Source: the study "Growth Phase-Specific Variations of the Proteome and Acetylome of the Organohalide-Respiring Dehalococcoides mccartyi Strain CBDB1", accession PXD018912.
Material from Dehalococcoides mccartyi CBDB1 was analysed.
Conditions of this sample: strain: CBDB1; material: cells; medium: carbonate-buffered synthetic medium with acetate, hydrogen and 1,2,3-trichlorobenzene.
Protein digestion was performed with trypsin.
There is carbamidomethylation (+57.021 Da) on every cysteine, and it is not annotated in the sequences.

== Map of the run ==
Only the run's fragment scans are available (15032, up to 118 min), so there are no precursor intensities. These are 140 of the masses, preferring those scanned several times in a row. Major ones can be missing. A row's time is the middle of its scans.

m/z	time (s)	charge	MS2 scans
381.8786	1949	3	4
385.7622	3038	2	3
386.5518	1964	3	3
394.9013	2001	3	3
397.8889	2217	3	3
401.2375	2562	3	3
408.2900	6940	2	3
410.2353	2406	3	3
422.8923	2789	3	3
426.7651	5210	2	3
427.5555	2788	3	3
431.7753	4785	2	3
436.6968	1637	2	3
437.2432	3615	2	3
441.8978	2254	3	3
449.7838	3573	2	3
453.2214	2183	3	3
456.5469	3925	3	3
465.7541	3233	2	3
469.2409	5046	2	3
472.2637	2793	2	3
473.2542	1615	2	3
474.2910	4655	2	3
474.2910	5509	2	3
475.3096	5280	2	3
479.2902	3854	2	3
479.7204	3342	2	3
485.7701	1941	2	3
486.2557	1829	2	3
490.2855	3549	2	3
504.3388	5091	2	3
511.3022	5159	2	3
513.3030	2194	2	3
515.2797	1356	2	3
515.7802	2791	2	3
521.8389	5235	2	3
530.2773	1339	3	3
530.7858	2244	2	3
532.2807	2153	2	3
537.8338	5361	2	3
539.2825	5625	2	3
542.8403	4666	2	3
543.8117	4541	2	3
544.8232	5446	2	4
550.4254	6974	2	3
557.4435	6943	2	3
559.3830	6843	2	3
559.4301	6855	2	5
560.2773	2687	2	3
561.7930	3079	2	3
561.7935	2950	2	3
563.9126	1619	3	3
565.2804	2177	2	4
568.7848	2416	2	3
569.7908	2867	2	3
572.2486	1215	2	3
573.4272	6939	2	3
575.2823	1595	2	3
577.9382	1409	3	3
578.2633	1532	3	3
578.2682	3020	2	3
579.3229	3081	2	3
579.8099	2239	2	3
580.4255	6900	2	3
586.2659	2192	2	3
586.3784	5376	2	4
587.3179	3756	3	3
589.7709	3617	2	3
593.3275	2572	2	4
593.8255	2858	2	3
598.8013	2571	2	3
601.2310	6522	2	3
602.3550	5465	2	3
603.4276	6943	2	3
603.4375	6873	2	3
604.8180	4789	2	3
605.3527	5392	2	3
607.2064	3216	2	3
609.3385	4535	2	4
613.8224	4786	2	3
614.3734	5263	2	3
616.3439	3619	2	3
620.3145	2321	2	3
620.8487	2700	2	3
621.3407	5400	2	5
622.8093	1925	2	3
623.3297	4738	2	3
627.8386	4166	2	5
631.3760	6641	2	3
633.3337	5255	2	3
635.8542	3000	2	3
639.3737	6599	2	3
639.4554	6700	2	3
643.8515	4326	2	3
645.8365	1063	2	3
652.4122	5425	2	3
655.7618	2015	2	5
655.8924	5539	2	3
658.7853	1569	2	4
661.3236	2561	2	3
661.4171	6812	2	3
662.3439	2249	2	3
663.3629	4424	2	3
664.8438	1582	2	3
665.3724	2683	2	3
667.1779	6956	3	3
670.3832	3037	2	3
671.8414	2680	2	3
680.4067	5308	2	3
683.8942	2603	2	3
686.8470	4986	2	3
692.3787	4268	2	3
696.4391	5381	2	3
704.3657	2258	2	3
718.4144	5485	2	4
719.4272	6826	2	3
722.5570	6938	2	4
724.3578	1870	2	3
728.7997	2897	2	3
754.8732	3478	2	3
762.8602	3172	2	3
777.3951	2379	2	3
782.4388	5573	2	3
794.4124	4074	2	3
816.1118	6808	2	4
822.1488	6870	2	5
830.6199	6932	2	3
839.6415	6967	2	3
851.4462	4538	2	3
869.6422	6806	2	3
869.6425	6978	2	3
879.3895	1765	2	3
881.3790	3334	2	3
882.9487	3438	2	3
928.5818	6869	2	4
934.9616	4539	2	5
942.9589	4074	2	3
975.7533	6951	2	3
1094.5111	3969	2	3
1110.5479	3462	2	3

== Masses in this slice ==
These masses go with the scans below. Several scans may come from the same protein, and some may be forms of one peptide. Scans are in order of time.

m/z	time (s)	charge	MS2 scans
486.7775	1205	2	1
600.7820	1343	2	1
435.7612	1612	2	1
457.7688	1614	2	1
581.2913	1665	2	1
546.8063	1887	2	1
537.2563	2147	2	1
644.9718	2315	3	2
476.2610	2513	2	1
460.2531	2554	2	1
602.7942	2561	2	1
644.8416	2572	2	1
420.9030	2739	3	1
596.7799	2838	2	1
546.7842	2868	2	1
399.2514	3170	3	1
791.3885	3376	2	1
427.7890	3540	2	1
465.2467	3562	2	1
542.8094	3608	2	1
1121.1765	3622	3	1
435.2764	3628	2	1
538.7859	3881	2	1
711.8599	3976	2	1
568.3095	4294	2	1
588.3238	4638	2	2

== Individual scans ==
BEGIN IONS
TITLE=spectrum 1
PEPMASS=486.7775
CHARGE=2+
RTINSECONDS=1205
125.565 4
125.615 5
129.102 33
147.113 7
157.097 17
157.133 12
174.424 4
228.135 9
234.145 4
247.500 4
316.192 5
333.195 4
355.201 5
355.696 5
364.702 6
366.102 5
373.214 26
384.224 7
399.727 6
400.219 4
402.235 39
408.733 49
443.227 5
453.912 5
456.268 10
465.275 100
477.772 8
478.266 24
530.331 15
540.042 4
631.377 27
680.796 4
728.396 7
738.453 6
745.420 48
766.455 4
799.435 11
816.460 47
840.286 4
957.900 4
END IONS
Leading candidate: [Carbamyl]-LANTKPASK (favoured)
From: DNA translocase FtsK (ftsK, A0A916NYK7), if the peptide is right
Ion assignments: a1 = 129.102; y1 = 147.113; b1 = 157.097; b2 = 228.135; y2 = 234.145; y6²⁺ = 316.192; y7-NH3²⁺ = 364.702; y7²⁺ = 373.214; y4-H2O = 384.224; y8-H2O²⁺ = 399.727; y8-NH3²⁺ = 400.219; y4 = 402.235; y8²⁺ = 408.733; b4 = 443.227; precursor-H2O²⁺ = 477.772; precursor-NH3²⁺ = 478.266; y5 = 530.331; y6 = 631.377; y7-NH3 = 728.396; y7 = 745.420; y8-NH3 = 799.435; y8 = 816.460

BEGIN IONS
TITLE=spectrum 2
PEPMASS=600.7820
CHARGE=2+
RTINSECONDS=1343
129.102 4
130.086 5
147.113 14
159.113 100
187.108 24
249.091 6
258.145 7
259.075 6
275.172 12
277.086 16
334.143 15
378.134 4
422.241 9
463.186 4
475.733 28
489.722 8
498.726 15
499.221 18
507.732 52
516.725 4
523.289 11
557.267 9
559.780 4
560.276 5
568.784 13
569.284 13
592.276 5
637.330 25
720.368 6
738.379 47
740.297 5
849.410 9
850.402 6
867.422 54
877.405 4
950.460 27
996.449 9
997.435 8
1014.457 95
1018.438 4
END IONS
Leading candidate: SVM[Oxidation]ETNTFQK (secure)
From: DNA translocase FtsK (ftsK, A0A916NYK7)
Ion assignments: y1-H2O = 129.102; y1-NH3 = 130.086; y1 = 147.113; a2 = 159.113; b2 = 187.108; int M[Oxidation]E-CO = 249.091; y2-NH3 = 258.145; int M[Oxidation]E-H2O = 259.075; y2 = 275.172; int M[Oxidation]E = 277.086; b3 = 334.143; int M[Oxidation]ET = 378.134; y3 = 422.241; b4 = 463.186; y8-CH4SO²⁺ = 475.733; y8-H2O²⁺ = 498.726; y8-NH3²⁺ = 499.221; y8²⁺ = 507.732; y4 = 523.289; y9²⁺ = 557.267; precursor-CH4SO²⁺ = 568.784; precursor-CH4SO²⁺ 13C = 569.284; y5 = 637.330; y6-H2O = 720.368; y6 = 738.379; y7-H2O = 849.410; y7-NH3 = 850.402; y7 = 867.422; y8-CH4SO = 950.460; y8-H2O = 996.449; y8-NH3 = 997.435; y8 = 1014.457

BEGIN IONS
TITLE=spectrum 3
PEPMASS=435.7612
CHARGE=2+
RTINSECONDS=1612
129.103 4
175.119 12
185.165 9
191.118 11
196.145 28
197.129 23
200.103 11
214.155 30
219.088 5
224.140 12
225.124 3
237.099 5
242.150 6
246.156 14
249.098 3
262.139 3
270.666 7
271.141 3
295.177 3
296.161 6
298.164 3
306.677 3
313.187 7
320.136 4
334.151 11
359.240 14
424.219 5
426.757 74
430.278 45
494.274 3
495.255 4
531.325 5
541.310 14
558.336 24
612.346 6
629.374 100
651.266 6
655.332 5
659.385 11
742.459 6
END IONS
Leading candidate: QIAQAIAR (secure)
From: Argininosuccinate lyase (argH, Q3ZYF9)
Ion assignments: y1 = 175.119; int AQ = 200.103; a2 = 214.155; b2-H2O = 224.140; b2-NH3 = 225.124; b2 = 242.150; y2 = 246.156; int AQA = 271.141; b3-H2O = 295.177; b3-NH3 = 296.161; y6-NH3²⁺ = 306.677; b3 = 313.187; y3 = 359.240; b4-NH3 = 424.219; precursor-H2O²⁺ = 426.757; y4 = 430.278; b5-H2O = 494.274; b5-NH3 = 495.255; y5-NH3 = 541.310; y5 = 558.336; y6-NH3 = 612.346; y6 = 629.374; y7 = 742.459

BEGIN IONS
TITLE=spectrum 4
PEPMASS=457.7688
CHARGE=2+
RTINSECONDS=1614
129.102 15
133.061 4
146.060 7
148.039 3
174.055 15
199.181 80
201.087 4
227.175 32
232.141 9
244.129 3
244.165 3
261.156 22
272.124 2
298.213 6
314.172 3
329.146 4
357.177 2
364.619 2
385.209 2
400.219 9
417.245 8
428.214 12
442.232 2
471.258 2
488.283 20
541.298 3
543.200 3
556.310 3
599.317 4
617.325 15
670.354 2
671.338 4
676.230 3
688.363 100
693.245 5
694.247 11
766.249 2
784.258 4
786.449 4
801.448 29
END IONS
Leading candidate: ILAEAGVKN (secure)
From: Argininosuccinate lyase (argH, Q3ZYF9)
Ion assignments: y1 = 133.061; a2 = 199.181; int AE = 201.087; b2 = 227.175; y2-NH3 = 244.129; y2 = 261.156; int AEA = 272.124; b3 = 298.213; int LAE = 314.172; int AEAG = 329.146; int EAGV = 357.177; int LAEA = 385.209; y4-NH3 = 400.219; y4 = 417.245; y5-NH3 = 471.258; y5 = 488.283; y6-H2O = 599.317; y6 = 617.325; y7-H2O = 670.354; y7-NH3 = 671.338; y7 = 688.363; y8 = 801.448

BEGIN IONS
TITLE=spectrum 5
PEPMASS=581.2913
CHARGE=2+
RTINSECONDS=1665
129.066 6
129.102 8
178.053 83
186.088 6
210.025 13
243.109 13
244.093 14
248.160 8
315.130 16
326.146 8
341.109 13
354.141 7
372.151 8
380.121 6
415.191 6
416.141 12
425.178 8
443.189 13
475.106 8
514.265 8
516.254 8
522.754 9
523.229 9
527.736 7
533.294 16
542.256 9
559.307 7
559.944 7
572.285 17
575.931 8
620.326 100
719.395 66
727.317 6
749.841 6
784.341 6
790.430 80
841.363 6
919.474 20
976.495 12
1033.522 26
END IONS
Leading candidate: GAGGEAVSGDLTK (secure)
From: DNA translocase FtsK (ftsK, A0A916NYK7)
Ion assignments: b2 = 129.066; y1-H2O = 129.102; b3 = 186.088; b4 = 243.109; int GGE = 244.093; y2 = 248.160; int AGGE = 315.130; b5-H2O = 354.141; b5 = 372.151; a6 = 415.191; b6-H2O = 425.178; b6 = 443.189; a7 = 514.265; y5 = 533.294; b7 = 542.256; precursor-H2O²⁺ = 572.285; y6 = 620.326; y7 = 719.395; y8 = 790.430; y9 = 919.474; y10 = 976.495; y11 = 1033.522

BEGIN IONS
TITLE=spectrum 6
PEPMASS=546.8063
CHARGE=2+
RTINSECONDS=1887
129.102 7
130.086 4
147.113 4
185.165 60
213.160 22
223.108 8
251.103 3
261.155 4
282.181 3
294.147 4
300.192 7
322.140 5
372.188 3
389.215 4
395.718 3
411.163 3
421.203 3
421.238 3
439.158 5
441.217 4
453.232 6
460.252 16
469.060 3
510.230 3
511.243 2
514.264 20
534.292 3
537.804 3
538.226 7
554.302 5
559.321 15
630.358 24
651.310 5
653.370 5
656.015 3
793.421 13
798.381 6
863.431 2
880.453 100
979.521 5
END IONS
Leading candidate: LVSYAVAQNK (secure)
From: Argininosuccinate lyase (argH, Q3ZYF9)
Ion assignments: y1-H2O = 129.102; y1-NH3 = 130.086; y1 = 147.113; a2 = 185.165; b2 = 213.160; int SY-CO = 223.108; int SY = 251.103; y2 = 261.155; b3-H2O = 282.181; b3 = 300.192; int SYA = 322.140; y3-NH3 = 372.188; y3 = 389.215; y4 = 460.252; b5 = 534.292; precursor-H2O²⁺ = 537.804; y5 = 559.321; y6 = 630.358; y7 = 793.421; y8-NH3 = 863.431; y8 = 880.453; y9 = 979.521

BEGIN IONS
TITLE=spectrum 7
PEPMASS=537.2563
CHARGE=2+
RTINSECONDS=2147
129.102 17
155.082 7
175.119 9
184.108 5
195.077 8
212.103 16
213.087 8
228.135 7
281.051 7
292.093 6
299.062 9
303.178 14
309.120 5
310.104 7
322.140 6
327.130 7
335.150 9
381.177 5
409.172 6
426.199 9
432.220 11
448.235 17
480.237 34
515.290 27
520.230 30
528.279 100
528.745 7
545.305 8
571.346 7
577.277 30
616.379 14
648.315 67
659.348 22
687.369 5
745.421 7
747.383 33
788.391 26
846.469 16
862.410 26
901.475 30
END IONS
Leading candidate: NPDVAELCR (secure)
From: Argininosuccinate lyase (argH, Q3ZYF9)
Ion assignments: y1 = 175.119; a2 = 184.108; b2-NH3 = 195.077; b2 = 212.103; int PD = 213.087; b3-H2O = 309.120; b3-NH3 = 310.104; b3 = 327.130; y2 = 335.150; b4-NH3 = 409.172; b4 = 426.199; y3 = 448.235; y8²⁺ = 480.237; precursor-NH3²⁺ = 528.745; y4 = 577.277; y5 = 648.315; y6 = 747.383; y7 = 862.410

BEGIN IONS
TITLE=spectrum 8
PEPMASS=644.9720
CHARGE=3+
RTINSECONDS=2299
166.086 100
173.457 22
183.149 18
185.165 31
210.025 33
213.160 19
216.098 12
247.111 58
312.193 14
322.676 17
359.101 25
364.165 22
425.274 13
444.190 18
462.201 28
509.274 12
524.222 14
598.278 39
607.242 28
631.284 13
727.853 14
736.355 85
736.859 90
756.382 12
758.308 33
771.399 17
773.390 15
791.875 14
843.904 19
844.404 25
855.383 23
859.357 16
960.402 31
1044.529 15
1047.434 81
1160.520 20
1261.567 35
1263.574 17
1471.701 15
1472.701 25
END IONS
Leading candidate: VM[Oxidation]SQPITISTTCPHCGK (secure)
From: Uncharacterized protein (cbdbA1099, A0A916KMQ9)
Ion assignments: int SQ = 216.098; b2 = 247.111; int PIT = 312.193; y3 = 364.165; int PITI = 425.274; b4-H2O = 444.190; b4 = 462.201; y9²⁺ = 524.222; y5 = 598.278; y11²⁺ = 631.284; y13²⁺ = 736.355; y13²⁺ 13C = 736.859; y6 = 758.308; b7 = 773.390; y14-NH3²⁺ = 791.875; y15²⁺ = 843.904; y15²⁺ 13C = 844.404; y7 = 859.357; y8 = 960.402; y9 = 1047.434; y10 = 1160.520; y11 = 1261.567; y13 = 1471.701; y13 13C = 1472.701

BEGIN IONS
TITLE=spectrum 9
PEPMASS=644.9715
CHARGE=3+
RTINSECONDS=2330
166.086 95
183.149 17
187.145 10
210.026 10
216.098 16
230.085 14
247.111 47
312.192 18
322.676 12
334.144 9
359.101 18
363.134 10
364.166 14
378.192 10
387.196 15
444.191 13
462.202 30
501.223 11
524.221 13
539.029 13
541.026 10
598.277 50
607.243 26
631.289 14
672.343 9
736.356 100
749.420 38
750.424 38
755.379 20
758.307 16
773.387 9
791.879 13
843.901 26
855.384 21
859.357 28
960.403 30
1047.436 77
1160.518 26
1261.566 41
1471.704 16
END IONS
The same precursor as scan 8. Shared peaks include that scan's y9, y9²⁺, y10, y11, y11²⁺, y13, y13²⁺ and y15²⁺.
Leading candidate: VM[Oxidation]SQPITISTTCPHCGK (secure)
From: Uncharacterized protein (cbdbA1099, A0A916KMQ9)
Ion assignments: int SQ = 216.098; b2 = 247.111; int PIT = 312.192; b3 = 334.144; int M[Oxidation]SQ = 363.134; y3 = 364.166; b4-H2O = 444.191; b4 = 462.202; y4 = 501.223; y9²⁺ = 524.221; y5 = 598.277; y11²⁺ = 631.289; b6 = 672.343; y13²⁺ = 736.356; b7-H2O = 755.379; y6 = 758.307; b7 = 773.387; y14-NH3²⁺ = 791.879; y15²⁺ = 843.901; y7 = 859.357; y8 = 960.403; y9 = 1047.436; y10 = 1160.518; y11 = 1261.566; y13 = 1471.704

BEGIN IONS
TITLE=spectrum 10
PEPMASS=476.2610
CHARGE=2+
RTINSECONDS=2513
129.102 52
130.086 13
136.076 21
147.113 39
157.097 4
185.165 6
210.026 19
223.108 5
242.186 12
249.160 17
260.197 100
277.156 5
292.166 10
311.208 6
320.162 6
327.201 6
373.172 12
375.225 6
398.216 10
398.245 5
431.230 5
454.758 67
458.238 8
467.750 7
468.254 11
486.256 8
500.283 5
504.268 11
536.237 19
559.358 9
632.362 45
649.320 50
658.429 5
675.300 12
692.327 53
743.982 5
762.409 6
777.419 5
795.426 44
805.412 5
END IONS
Leading candidate: [Carbamyl]-LYKEDIK (probable)
From: Argininosuccinate lyase (argH, Q3ZYF9)
Ion assignments: a1 = 129.102; y1-NH3 = 130.086; Imm-Y = 136.076; y1 = 147.113; b1 = 157.097; y2-H2O = 242.186; y2 = 260.197; a2 = 292.166; b2 = 320.162; int KED = 373.172; y3 = 375.225; y6²⁺ = 398.216; b3-NH3 = 431.230; precursor-NH3²⁺ = 467.750; y4-H2O = 486.256; y4 = 504.268; int YKED = 536.237; y5 = 632.362; b5-NH3 = 675.300; b5 = 692.327; y6-H2O = 777.419; y6 = 795.426; b6 = 805.412

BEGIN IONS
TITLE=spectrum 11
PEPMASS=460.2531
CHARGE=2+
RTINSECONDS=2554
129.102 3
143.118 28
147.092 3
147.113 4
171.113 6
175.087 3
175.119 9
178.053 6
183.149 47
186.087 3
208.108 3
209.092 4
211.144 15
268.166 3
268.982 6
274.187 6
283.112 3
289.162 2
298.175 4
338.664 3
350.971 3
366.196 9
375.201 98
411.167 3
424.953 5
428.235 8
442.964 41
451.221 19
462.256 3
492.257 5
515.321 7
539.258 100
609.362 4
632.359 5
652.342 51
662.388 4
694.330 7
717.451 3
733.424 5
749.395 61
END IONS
Leading candidate: GLPLSYNR (probable)
From: Argininosuccinate lyase (argH, Q3ZYF9)
Ion assignments: a2 = 143.118; b2 = 171.113; y1 = 175.119; int LP-CO = 183.149; int LP = 211.144; b3 = 268.166; y2 = 289.162; int PLS = 298.175; y6-H2O²⁺ = 366.196; y6²⁺ = 375.201; y4 = 539.258; y5 = 652.342; y6 = 749.395
Likely also present: GGAAFPTGLK, 2+, precursor 459.76. Ions: y1 = 147.113; b3 = 186.087; y5 = 515.321; y6 = 662.388; y7 = 733.424

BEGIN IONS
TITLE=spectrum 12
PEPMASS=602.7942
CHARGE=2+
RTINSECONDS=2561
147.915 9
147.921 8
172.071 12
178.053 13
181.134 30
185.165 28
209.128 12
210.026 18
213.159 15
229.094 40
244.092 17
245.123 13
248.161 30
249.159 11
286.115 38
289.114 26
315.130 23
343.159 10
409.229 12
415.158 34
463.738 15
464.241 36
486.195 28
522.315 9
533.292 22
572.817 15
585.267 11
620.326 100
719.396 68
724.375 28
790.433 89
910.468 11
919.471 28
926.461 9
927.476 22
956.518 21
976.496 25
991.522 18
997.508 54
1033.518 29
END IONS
Compared with scan 5, the neutral mass is about 43.01 Da heavier. The peaks in common include scan 5's y2, y5, y6, y7, y8, y9, y10 and y11. Moved by the same mass: scan 5's b2 to 172.071, b3 to 229.094, b4 to 286.115, b5 to 415.158, b6 to 486.195.
Leading candidate: [Carbamyl]-GAGGEAVSGDLTK (probable)
From: DNA translocase FtsK (ftsK, A0A916NYK7)
Ion assignments: b2 = 172.071; b3 = 229.094; int GGE = 244.092; y2 = 248.161; b4 = 286.115; int AGGE = 315.130; b5 = 415.158; b6 = 486.195; y5 = 533.292; b7 = 585.267; y6 = 620.326; y7 = 719.396; y8 = 790.433; y9 = 919.471; y10 = 976.496; y11 = 1033.518

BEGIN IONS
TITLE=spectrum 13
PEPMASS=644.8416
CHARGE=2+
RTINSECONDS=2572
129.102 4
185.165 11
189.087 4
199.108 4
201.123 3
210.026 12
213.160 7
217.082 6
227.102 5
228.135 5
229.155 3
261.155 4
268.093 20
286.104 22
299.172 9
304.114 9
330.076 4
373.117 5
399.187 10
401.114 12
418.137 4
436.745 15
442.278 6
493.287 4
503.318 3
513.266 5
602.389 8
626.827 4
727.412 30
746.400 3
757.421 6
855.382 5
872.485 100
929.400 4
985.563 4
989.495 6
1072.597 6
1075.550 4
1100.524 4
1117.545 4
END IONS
Leading candidate: DTSLPSTAGVVNK (probable)
From: Recombination protein RecR (recR, Q3ZWX3)
Ion assignments: y1-H2O = 129.102; a2 = 189.087; int SL = 201.123; b2 = 217.082; int AGV = 228.135; y2 = 261.155; b3-H2O = 286.104; b3 = 304.114; b4-H2O = 399.187; y9²⁺ = 436.745; y10²⁺ = 493.287; int PSTAGV = 513.266; y8-H2O = 757.421; y9 = 872.485; y10 = 985.563; y11 = 1072.597

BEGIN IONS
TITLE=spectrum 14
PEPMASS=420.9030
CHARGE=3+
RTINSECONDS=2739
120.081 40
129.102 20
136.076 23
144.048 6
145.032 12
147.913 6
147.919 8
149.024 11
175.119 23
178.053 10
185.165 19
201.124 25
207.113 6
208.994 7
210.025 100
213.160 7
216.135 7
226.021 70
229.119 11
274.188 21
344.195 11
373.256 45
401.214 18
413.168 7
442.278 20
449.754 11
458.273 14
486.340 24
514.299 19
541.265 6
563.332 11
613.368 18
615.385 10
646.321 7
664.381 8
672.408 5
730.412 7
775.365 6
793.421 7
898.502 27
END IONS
Leading candidate: FSKPADELVVR (secure)
From: Argininosuccinate lyase (argH, Q3ZYF9)
Ion assignments: Imm-F = 120.081; y1 = 175.119; a2 = 207.113; y2 = 274.188; y3 = 373.256; int PADE = 413.168; y8²⁺ = 449.754; y4 = 486.340; y5 = 615.385; b6 = 646.321; y6 = 730.412; b7 = 775.365; y8 = 898.502

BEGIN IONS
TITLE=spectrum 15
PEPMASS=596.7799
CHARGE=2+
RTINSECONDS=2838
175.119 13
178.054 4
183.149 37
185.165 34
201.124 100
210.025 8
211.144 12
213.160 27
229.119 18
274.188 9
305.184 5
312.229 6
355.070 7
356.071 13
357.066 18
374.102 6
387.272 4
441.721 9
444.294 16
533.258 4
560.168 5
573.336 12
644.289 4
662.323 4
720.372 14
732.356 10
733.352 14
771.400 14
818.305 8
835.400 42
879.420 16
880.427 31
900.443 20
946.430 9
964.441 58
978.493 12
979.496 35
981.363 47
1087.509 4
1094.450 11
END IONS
Leading candidate: DIEDM[Oxidation]EGLVR (secure)
From: Hydrogenase, EchA subunit (echA, A0A916KMD9)
Ion assignments: y1 = 175.119; a2 = 201.124; b2 = 229.119; y2 = 274.188; y3 = 387.272; y4 = 444.294; y5 = 573.336; y6 = 720.372; y7-CH4SO = 771.400; y7 = 835.400; y8-CH4SO = 900.443; y8-H2O = 946.430; y8 = 964.441
Likely also present: VLVFAQGEAEK, 2+, precursor 595.82. Ions: b2 = 213.160; b3 = 312.229; y5 = 533.258; y7 = 732.356; y8 = 879.420; y9 = 978.493

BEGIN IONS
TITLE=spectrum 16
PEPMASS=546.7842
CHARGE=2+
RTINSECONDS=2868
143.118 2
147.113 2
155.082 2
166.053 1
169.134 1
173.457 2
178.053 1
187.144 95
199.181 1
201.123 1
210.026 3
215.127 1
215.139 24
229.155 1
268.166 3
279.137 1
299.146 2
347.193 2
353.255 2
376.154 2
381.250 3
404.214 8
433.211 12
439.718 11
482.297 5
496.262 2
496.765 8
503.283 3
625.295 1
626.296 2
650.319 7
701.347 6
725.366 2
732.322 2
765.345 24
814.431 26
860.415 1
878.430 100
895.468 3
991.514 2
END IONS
Leading candidate: TILDM[Oxidation]VGAEK (secure)
From: DNA translocase FtsK (ftsK, A0A916NYK7)
Ion assignments: y1 = 147.113; a2 = 187.144; b2 = 215.139; y3 = 347.193; int LDM[Oxidation] = 376.154; y4 = 404.214; y8²⁺ = 439.718; y9²⁺ = 496.262; y5 = 503.283; y6 = 650.319; y7-CH4SO = 701.347; y7 = 765.345; y8-CH4SO = 814.431; y8-H2O = 860.415; y8 = 878.430; y9 = 991.514

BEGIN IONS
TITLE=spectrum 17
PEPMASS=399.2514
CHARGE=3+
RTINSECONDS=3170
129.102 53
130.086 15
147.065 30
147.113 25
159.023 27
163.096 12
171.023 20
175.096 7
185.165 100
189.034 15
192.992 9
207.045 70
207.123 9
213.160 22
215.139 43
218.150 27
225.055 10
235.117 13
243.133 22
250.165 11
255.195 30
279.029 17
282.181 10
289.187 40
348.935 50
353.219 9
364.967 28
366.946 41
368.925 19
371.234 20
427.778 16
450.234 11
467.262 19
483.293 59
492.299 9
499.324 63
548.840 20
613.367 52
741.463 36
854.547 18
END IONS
Leading candidate: VIEIKNPLAAK (secure)
From: DNA translocase FtsK (ftsK, A0A916NYK7)
Ion assignments: y1-H2O = 129.102; y1-NH3 = 130.086; y1 = 147.113; a2 = 185.165; b2 = 213.160; int IE-CO = 215.139; y2 = 218.150; int IE = 243.133; y5²⁺ = 250.165; int PLA = 282.181; y3 = 289.187; int PLAA = 353.219; y7²⁺ = 371.234; y8²⁺ = 427.778; y9-H2O²⁺ = 483.293; y9²⁺ = 492.299; y5 = 499.324; y10²⁺ = 548.840; y6 = 613.367; y7 = 741.463; y8 = 854.547

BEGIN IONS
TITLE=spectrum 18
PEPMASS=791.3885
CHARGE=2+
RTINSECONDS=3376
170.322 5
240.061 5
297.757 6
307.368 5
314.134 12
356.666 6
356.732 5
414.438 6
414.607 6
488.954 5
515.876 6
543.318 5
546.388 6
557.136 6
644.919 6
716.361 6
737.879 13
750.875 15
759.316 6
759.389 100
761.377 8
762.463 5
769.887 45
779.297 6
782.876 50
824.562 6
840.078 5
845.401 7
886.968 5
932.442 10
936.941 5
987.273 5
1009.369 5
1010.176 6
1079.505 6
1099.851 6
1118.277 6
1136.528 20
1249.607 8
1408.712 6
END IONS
Leading candidate: TTEIGFSEADNLQR at M+1 (probable)
From: DNA translocase FtsK (ftsK, A0A916NYK7)
Ion assignments: b3-H2O = 314.134; y6 = 716.361; y7 = 845.401; y8 = 932.442; y9 = 1079.505; y10 = 1136.528; y11 = 1249.607

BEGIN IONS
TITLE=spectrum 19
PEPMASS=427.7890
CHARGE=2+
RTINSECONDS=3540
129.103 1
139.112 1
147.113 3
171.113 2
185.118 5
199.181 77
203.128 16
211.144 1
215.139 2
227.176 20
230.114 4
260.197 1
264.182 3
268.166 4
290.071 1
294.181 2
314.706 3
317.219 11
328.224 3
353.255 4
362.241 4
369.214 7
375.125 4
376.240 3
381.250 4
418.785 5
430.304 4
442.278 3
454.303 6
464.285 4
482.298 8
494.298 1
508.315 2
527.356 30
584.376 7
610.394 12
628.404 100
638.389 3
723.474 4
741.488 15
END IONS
Leading candidate: LITPLGIK (secure)
From: Recombination protein RecR (recR, Q3ZWX3)
Ion assignments: y1-H2O = 129.103; y1 = 147.113; int LG = 171.113; a2 = 199.181; int PL = 211.144; int IT = 215.139; b2 = 227.176; y2 = 260.197; y5²⁺ = 264.182; int PLG = 268.166; y6²⁺ = 314.706; y3 = 317.219; b3 = 328.224; y7-H2O²⁺ = 362.241; int TPLG = 369.214; int PLGI = 381.250; precursor-H2O²⁺ = 418.785; y4 = 430.304; y5 = 527.356; y6-H2O = 610.394; y6 = 628.404; y7-H2O = 723.474; y7 = 741.488

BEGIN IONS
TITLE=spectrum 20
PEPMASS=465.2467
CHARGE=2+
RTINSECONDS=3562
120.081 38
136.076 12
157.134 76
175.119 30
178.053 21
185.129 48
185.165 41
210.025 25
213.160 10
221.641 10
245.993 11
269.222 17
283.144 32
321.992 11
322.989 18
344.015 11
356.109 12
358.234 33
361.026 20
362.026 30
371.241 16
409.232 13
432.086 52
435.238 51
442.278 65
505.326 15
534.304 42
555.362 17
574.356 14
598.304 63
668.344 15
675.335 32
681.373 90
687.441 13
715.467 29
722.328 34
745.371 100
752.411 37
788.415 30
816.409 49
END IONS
Leading candidate: LAFYLM[Oxidation]R (favoured)
From: Recombination protein RecR (recR, Q3ZWX3), if the peptide is right
Ion assignments: Imm-F = 120.081; Imm-Y = 136.076; a2 = 157.134; y1 = 175.119; b2 = 185.129; y3-CH4SO = 371.241; y3 = 435.238; y4-CH4SO = 534.304; y4 = 598.304; y5-CH4SO = 681.373; y5 = 745.371; y6-CH4SO = 752.411; y6 = 816.409

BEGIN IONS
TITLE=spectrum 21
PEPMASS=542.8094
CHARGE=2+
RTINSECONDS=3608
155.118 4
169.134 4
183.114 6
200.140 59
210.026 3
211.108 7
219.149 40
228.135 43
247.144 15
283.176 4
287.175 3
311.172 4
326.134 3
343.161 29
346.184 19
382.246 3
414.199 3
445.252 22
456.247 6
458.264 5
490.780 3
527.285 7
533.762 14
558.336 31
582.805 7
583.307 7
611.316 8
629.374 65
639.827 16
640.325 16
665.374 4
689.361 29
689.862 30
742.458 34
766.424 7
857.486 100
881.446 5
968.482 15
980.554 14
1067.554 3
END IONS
Leading candidate: NLDIALVGNR (secure)
From: Uncharacterized protein (cbdbA1099, A0A916KMQ9)
Ion assignments: a2 = 200.140; b2-NH3 = 211.108; b2 = 228.135; b3-NH3 = 326.134; b3 = 343.161; y3 = 346.184; y4 = 445.252; b4 = 456.247; b5 = 527.285; y5 = 558.336; y6 = 629.374; y7 = 742.458; y8 = 857.486
Likely also present: FVVGGPVSDTGFTGRK, 3+, precursor 541.95. Ions: b2 = 247.144; y6 = 665.374; y7 = 766.424; y8 = 881.446; y9 = 968.482; y10 = 1067.554

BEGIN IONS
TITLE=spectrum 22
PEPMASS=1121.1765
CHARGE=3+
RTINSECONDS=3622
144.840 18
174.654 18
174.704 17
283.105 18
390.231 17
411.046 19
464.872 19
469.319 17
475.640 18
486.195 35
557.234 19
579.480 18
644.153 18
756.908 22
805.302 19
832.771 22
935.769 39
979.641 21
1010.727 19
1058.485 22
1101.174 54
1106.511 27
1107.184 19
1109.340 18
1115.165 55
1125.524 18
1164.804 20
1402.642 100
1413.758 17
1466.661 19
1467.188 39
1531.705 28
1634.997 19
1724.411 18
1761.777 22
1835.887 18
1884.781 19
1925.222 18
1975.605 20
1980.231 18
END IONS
Leading candidate: no peptide assigned

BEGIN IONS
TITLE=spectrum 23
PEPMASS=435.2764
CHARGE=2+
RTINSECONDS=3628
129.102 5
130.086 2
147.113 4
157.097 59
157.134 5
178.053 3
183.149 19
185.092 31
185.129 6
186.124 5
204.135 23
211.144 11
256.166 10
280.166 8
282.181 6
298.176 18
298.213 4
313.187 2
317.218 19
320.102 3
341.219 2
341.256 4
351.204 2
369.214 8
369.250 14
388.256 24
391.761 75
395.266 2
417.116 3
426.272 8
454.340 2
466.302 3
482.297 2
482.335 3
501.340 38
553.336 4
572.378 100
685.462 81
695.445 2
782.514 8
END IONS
Leading candidate: SPLALALGK (secure)
From: DNA translocase FtsK (ftsK, A0A916NYK7)
Ion assignments: y1-H2O = 129.102; y1-NH3 = 130.086; y1 = 147.113; a2 = 157.097; int LA-CO = 157.134; int PL-CO = 183.149; b2 = 185.092; int LA = 185.129; y2-H2O = 186.124; y2 = 204.135; int PL = 211.144; int ALA = 256.166; b3-H2O = 280.166; int PLA = 282.181; b3 = 298.176; int LAL = 298.213; y3 = 317.218; a4 = 341.219; b4-H2O = 351.204; b4 = 369.214; int LALA = 369.250; y4 = 388.256; y8²⁺ = 391.761; int PLAL = 395.266; precursor-H2O²⁺ = 426.272; int PLALA = 466.302; b5 = 482.297; y5 = 501.340; b6 = 553.336; y6 = 572.378; y7 = 685.462; y8 = 782.514

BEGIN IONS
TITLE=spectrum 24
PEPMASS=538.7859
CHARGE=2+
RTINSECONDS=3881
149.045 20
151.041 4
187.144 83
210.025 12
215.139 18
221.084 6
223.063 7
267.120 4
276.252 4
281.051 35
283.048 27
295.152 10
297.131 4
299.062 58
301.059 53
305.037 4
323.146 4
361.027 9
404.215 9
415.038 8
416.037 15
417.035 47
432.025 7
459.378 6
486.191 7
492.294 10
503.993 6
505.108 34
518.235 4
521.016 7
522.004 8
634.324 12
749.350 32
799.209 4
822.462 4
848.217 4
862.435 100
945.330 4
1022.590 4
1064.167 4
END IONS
Compared with scan 16, the neutral mass is about 16.00 Da lighter. The peaks in common include that scan's b2 and y4. Moved by the same mass: that scan's y6 to 634.324, y7 to 749.350, y8 to 862.435.
Leading candidate: TILDMVGAEK (probable)
From: DNA translocase FtsK (ftsK, A0A916NYK7)
Ion assignments: a2 = 187.144; b2 = 215.139; y4 = 404.215; y6 = 634.324; y7 = 749.350; y8 = 862.435

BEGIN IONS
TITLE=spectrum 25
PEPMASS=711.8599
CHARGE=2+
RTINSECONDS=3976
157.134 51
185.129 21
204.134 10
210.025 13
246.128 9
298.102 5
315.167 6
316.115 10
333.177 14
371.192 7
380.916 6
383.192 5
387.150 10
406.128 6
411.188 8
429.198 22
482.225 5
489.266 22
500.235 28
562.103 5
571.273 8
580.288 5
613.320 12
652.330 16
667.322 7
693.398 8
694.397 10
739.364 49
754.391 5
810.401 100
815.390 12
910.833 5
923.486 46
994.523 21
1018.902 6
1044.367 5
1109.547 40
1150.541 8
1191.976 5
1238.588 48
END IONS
Leading candidate: AIEDALASYGVEGK (secure)
From: DNA translocase FtsK (ftsK, A0A916NYK7)
Ion assignments: a2 = 157.134; b2 = 185.129; y2 = 204.134; int EDA-H2O = 298.102; y3-H2O = 315.167; int EDA = 316.115; y3 = 333.177; int DALA = 371.192; b4-H2O = 411.188; b4 = 429.198; b5-H2O = 482.225; y5 = 489.266; b5 = 500.235; b6 = 613.320; y6 = 652.330; y7 = 739.364; y8 = 810.401; y9 = 923.486; y10 = 994.523; y11 = 1109.547; y12 = 1238.588

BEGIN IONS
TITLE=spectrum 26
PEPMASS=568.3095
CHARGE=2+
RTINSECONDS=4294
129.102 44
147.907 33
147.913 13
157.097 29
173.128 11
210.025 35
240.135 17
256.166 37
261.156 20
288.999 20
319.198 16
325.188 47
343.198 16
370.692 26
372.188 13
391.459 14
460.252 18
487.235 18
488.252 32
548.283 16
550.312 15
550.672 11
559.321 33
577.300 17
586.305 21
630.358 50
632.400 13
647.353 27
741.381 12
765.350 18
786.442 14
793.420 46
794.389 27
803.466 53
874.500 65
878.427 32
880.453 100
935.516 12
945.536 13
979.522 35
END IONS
Compared with scan 6, this peptide measures about 43.01 Da heavier. Recurring here: scan 6's y2, y4, y5, y6, y7, y8 and y9. Moved by the same mass: scan 6's b2 to 256.166, b3 to 343.198, b5 to 577.300.
Leading candidate: [Carbamyl]-LVSYAVAQNK (probable)
From: Argininosuccinate lyase (argH, Q3ZYF9)
Ion assignments: a1 = 129.102; b1 = 157.097; b2 = 256.166; y2 = 261.156; b3-H2O = 325.188; b3 = 343.198; y3-NH3 = 372.188; y4 = 460.252; b4-H2O = 488.252; y5 = 559.321; b5 = 577.300; y6 = 630.358; y7 = 793.420; y8 = 880.453; y9 = 979.522

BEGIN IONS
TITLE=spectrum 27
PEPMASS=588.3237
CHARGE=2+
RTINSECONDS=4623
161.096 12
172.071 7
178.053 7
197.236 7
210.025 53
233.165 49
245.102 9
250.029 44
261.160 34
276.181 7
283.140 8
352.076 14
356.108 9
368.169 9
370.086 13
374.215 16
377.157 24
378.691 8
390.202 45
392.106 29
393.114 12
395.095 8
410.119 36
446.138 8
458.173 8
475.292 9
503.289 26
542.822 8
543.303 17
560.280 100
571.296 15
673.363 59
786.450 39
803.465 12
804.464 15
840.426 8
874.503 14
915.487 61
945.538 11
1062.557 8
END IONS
Leading candidate: LFELIGEAAGR (secure)
From: Argininosuccinate lyase (argH, Q3ZYF9)
Ion assignments: a2 = 233.165; b2 = 261.160; y4 = 374.215; b3 = 390.202; a4 = 475.292; b4 = 503.289; y6 = 560.280; y7 = 673.363; y8 = 786.450; y9 = 915.487; y10 = 1062.557

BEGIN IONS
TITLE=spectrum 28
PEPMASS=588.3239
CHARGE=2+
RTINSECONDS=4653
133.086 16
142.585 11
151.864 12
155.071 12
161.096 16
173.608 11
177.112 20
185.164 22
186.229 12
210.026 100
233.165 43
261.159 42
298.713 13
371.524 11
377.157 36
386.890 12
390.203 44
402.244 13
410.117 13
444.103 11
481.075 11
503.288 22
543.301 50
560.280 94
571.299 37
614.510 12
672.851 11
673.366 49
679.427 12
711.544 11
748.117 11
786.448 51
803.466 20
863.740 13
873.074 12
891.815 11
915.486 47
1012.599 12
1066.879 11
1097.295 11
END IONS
The same precursor as scan 27. Shared peaks include scan 27's b2, b3, b4, y6, y7, y8 and y9.
Leading candidate: LFELIGEAAGR (probable)
From: Argininosuccinate lyase (argH, Q3ZYF9)
Ion assignments: a2 = 233.165; b2 = 261.159; b3 = 390.203; b4 = 503.288; y6 = 560.280; y7 = 673.366; y8 = 786.448; y9 = 915.486

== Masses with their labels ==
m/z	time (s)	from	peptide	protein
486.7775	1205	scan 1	[Carbamyl]-LANTKPASK (uncertain)	ftsK, if the peptide is right
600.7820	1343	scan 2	SVM[Oxidation]ETNTFQK	ftsK
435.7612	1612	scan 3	QIAQAIAR	argH
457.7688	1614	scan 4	ILAEAGVKN	argH
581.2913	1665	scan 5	GAGGEAVSGDLTK	ftsK
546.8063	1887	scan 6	LVSYAVAQNK	argH
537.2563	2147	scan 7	NPDVAELCR	argH
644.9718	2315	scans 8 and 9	VM[Oxidation]SQPITISTTCPHCGK	Uncharacterized protein (A0A916KMQ9)
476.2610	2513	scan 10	[Carbamyl]-LYKEDIK	argH
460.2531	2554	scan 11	GLPLSYNR	argH
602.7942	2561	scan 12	[Carbamyl]-GAGGEAVSGDLTK	ftsK
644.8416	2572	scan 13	DTSLPSTAGVVNK	recR
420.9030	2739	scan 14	FSKPADELVVR	argH
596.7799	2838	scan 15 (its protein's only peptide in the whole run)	DIEDM[Oxidation]EGLVR	echA (rests on one peptide)
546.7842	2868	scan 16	TILDM[Oxidation]VGAEK	ftsK
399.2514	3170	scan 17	VIEIKNPLAAK	ftsK
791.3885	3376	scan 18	TTEIGFSEADNLQR at M+1	ftsK
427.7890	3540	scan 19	LITPLGIK	recR
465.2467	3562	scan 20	LAFYLM[Oxidation]R (uncertain)	recR, if the peptide is right
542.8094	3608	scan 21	NLDIALVGNR	Uncharacterized protein (A0A916KMQ9)
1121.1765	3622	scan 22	unlabelled	-
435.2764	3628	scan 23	SPLALALGK	ftsK
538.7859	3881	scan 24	TILDMVGAEK	ftsK
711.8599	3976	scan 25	AIEDALASYGVEGK	ftsK
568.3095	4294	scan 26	[Carbamyl]-LVSYAVAQNK	argH
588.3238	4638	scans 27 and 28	LFELIGEAAGR	argH

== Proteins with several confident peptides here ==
- Scans 2, 5, 12, 16, 17, 18, 23, 24 and 25: 7 peptides of DNA translocase FtsK (ftsK, A0A916NYK7). These scans cover residues 268-278, 342-355, 358-371, 467-476, 481-502 and 682-691 of its 816 residues. Scan 1 may belong here too.
- Scans 3, 4, 6, 7, 10, 11, 14, 26, 27 and 28: 8 peptides of Argininosuccinate lyase (argH, Q3ZYF9). These scans cover residues 8-18, 29-35, 91-101, 284-292, 311-318, 390-399, 442-449 and 453-461 of its 461 residues.
- Scans 8, 9 and 21: 2 peptides of Uncharacterized protein (cbdbA1099, A0A916KMQ9). These scans cover residues 46-72 of its 78 residues.
- Scans 13 and 19: 2 peptides of Recombination protein RecR (recR, Q3ZWX3). These scans cover residues 3-15 and 165-172 of its 204 residues. Scan 20 may belong here too.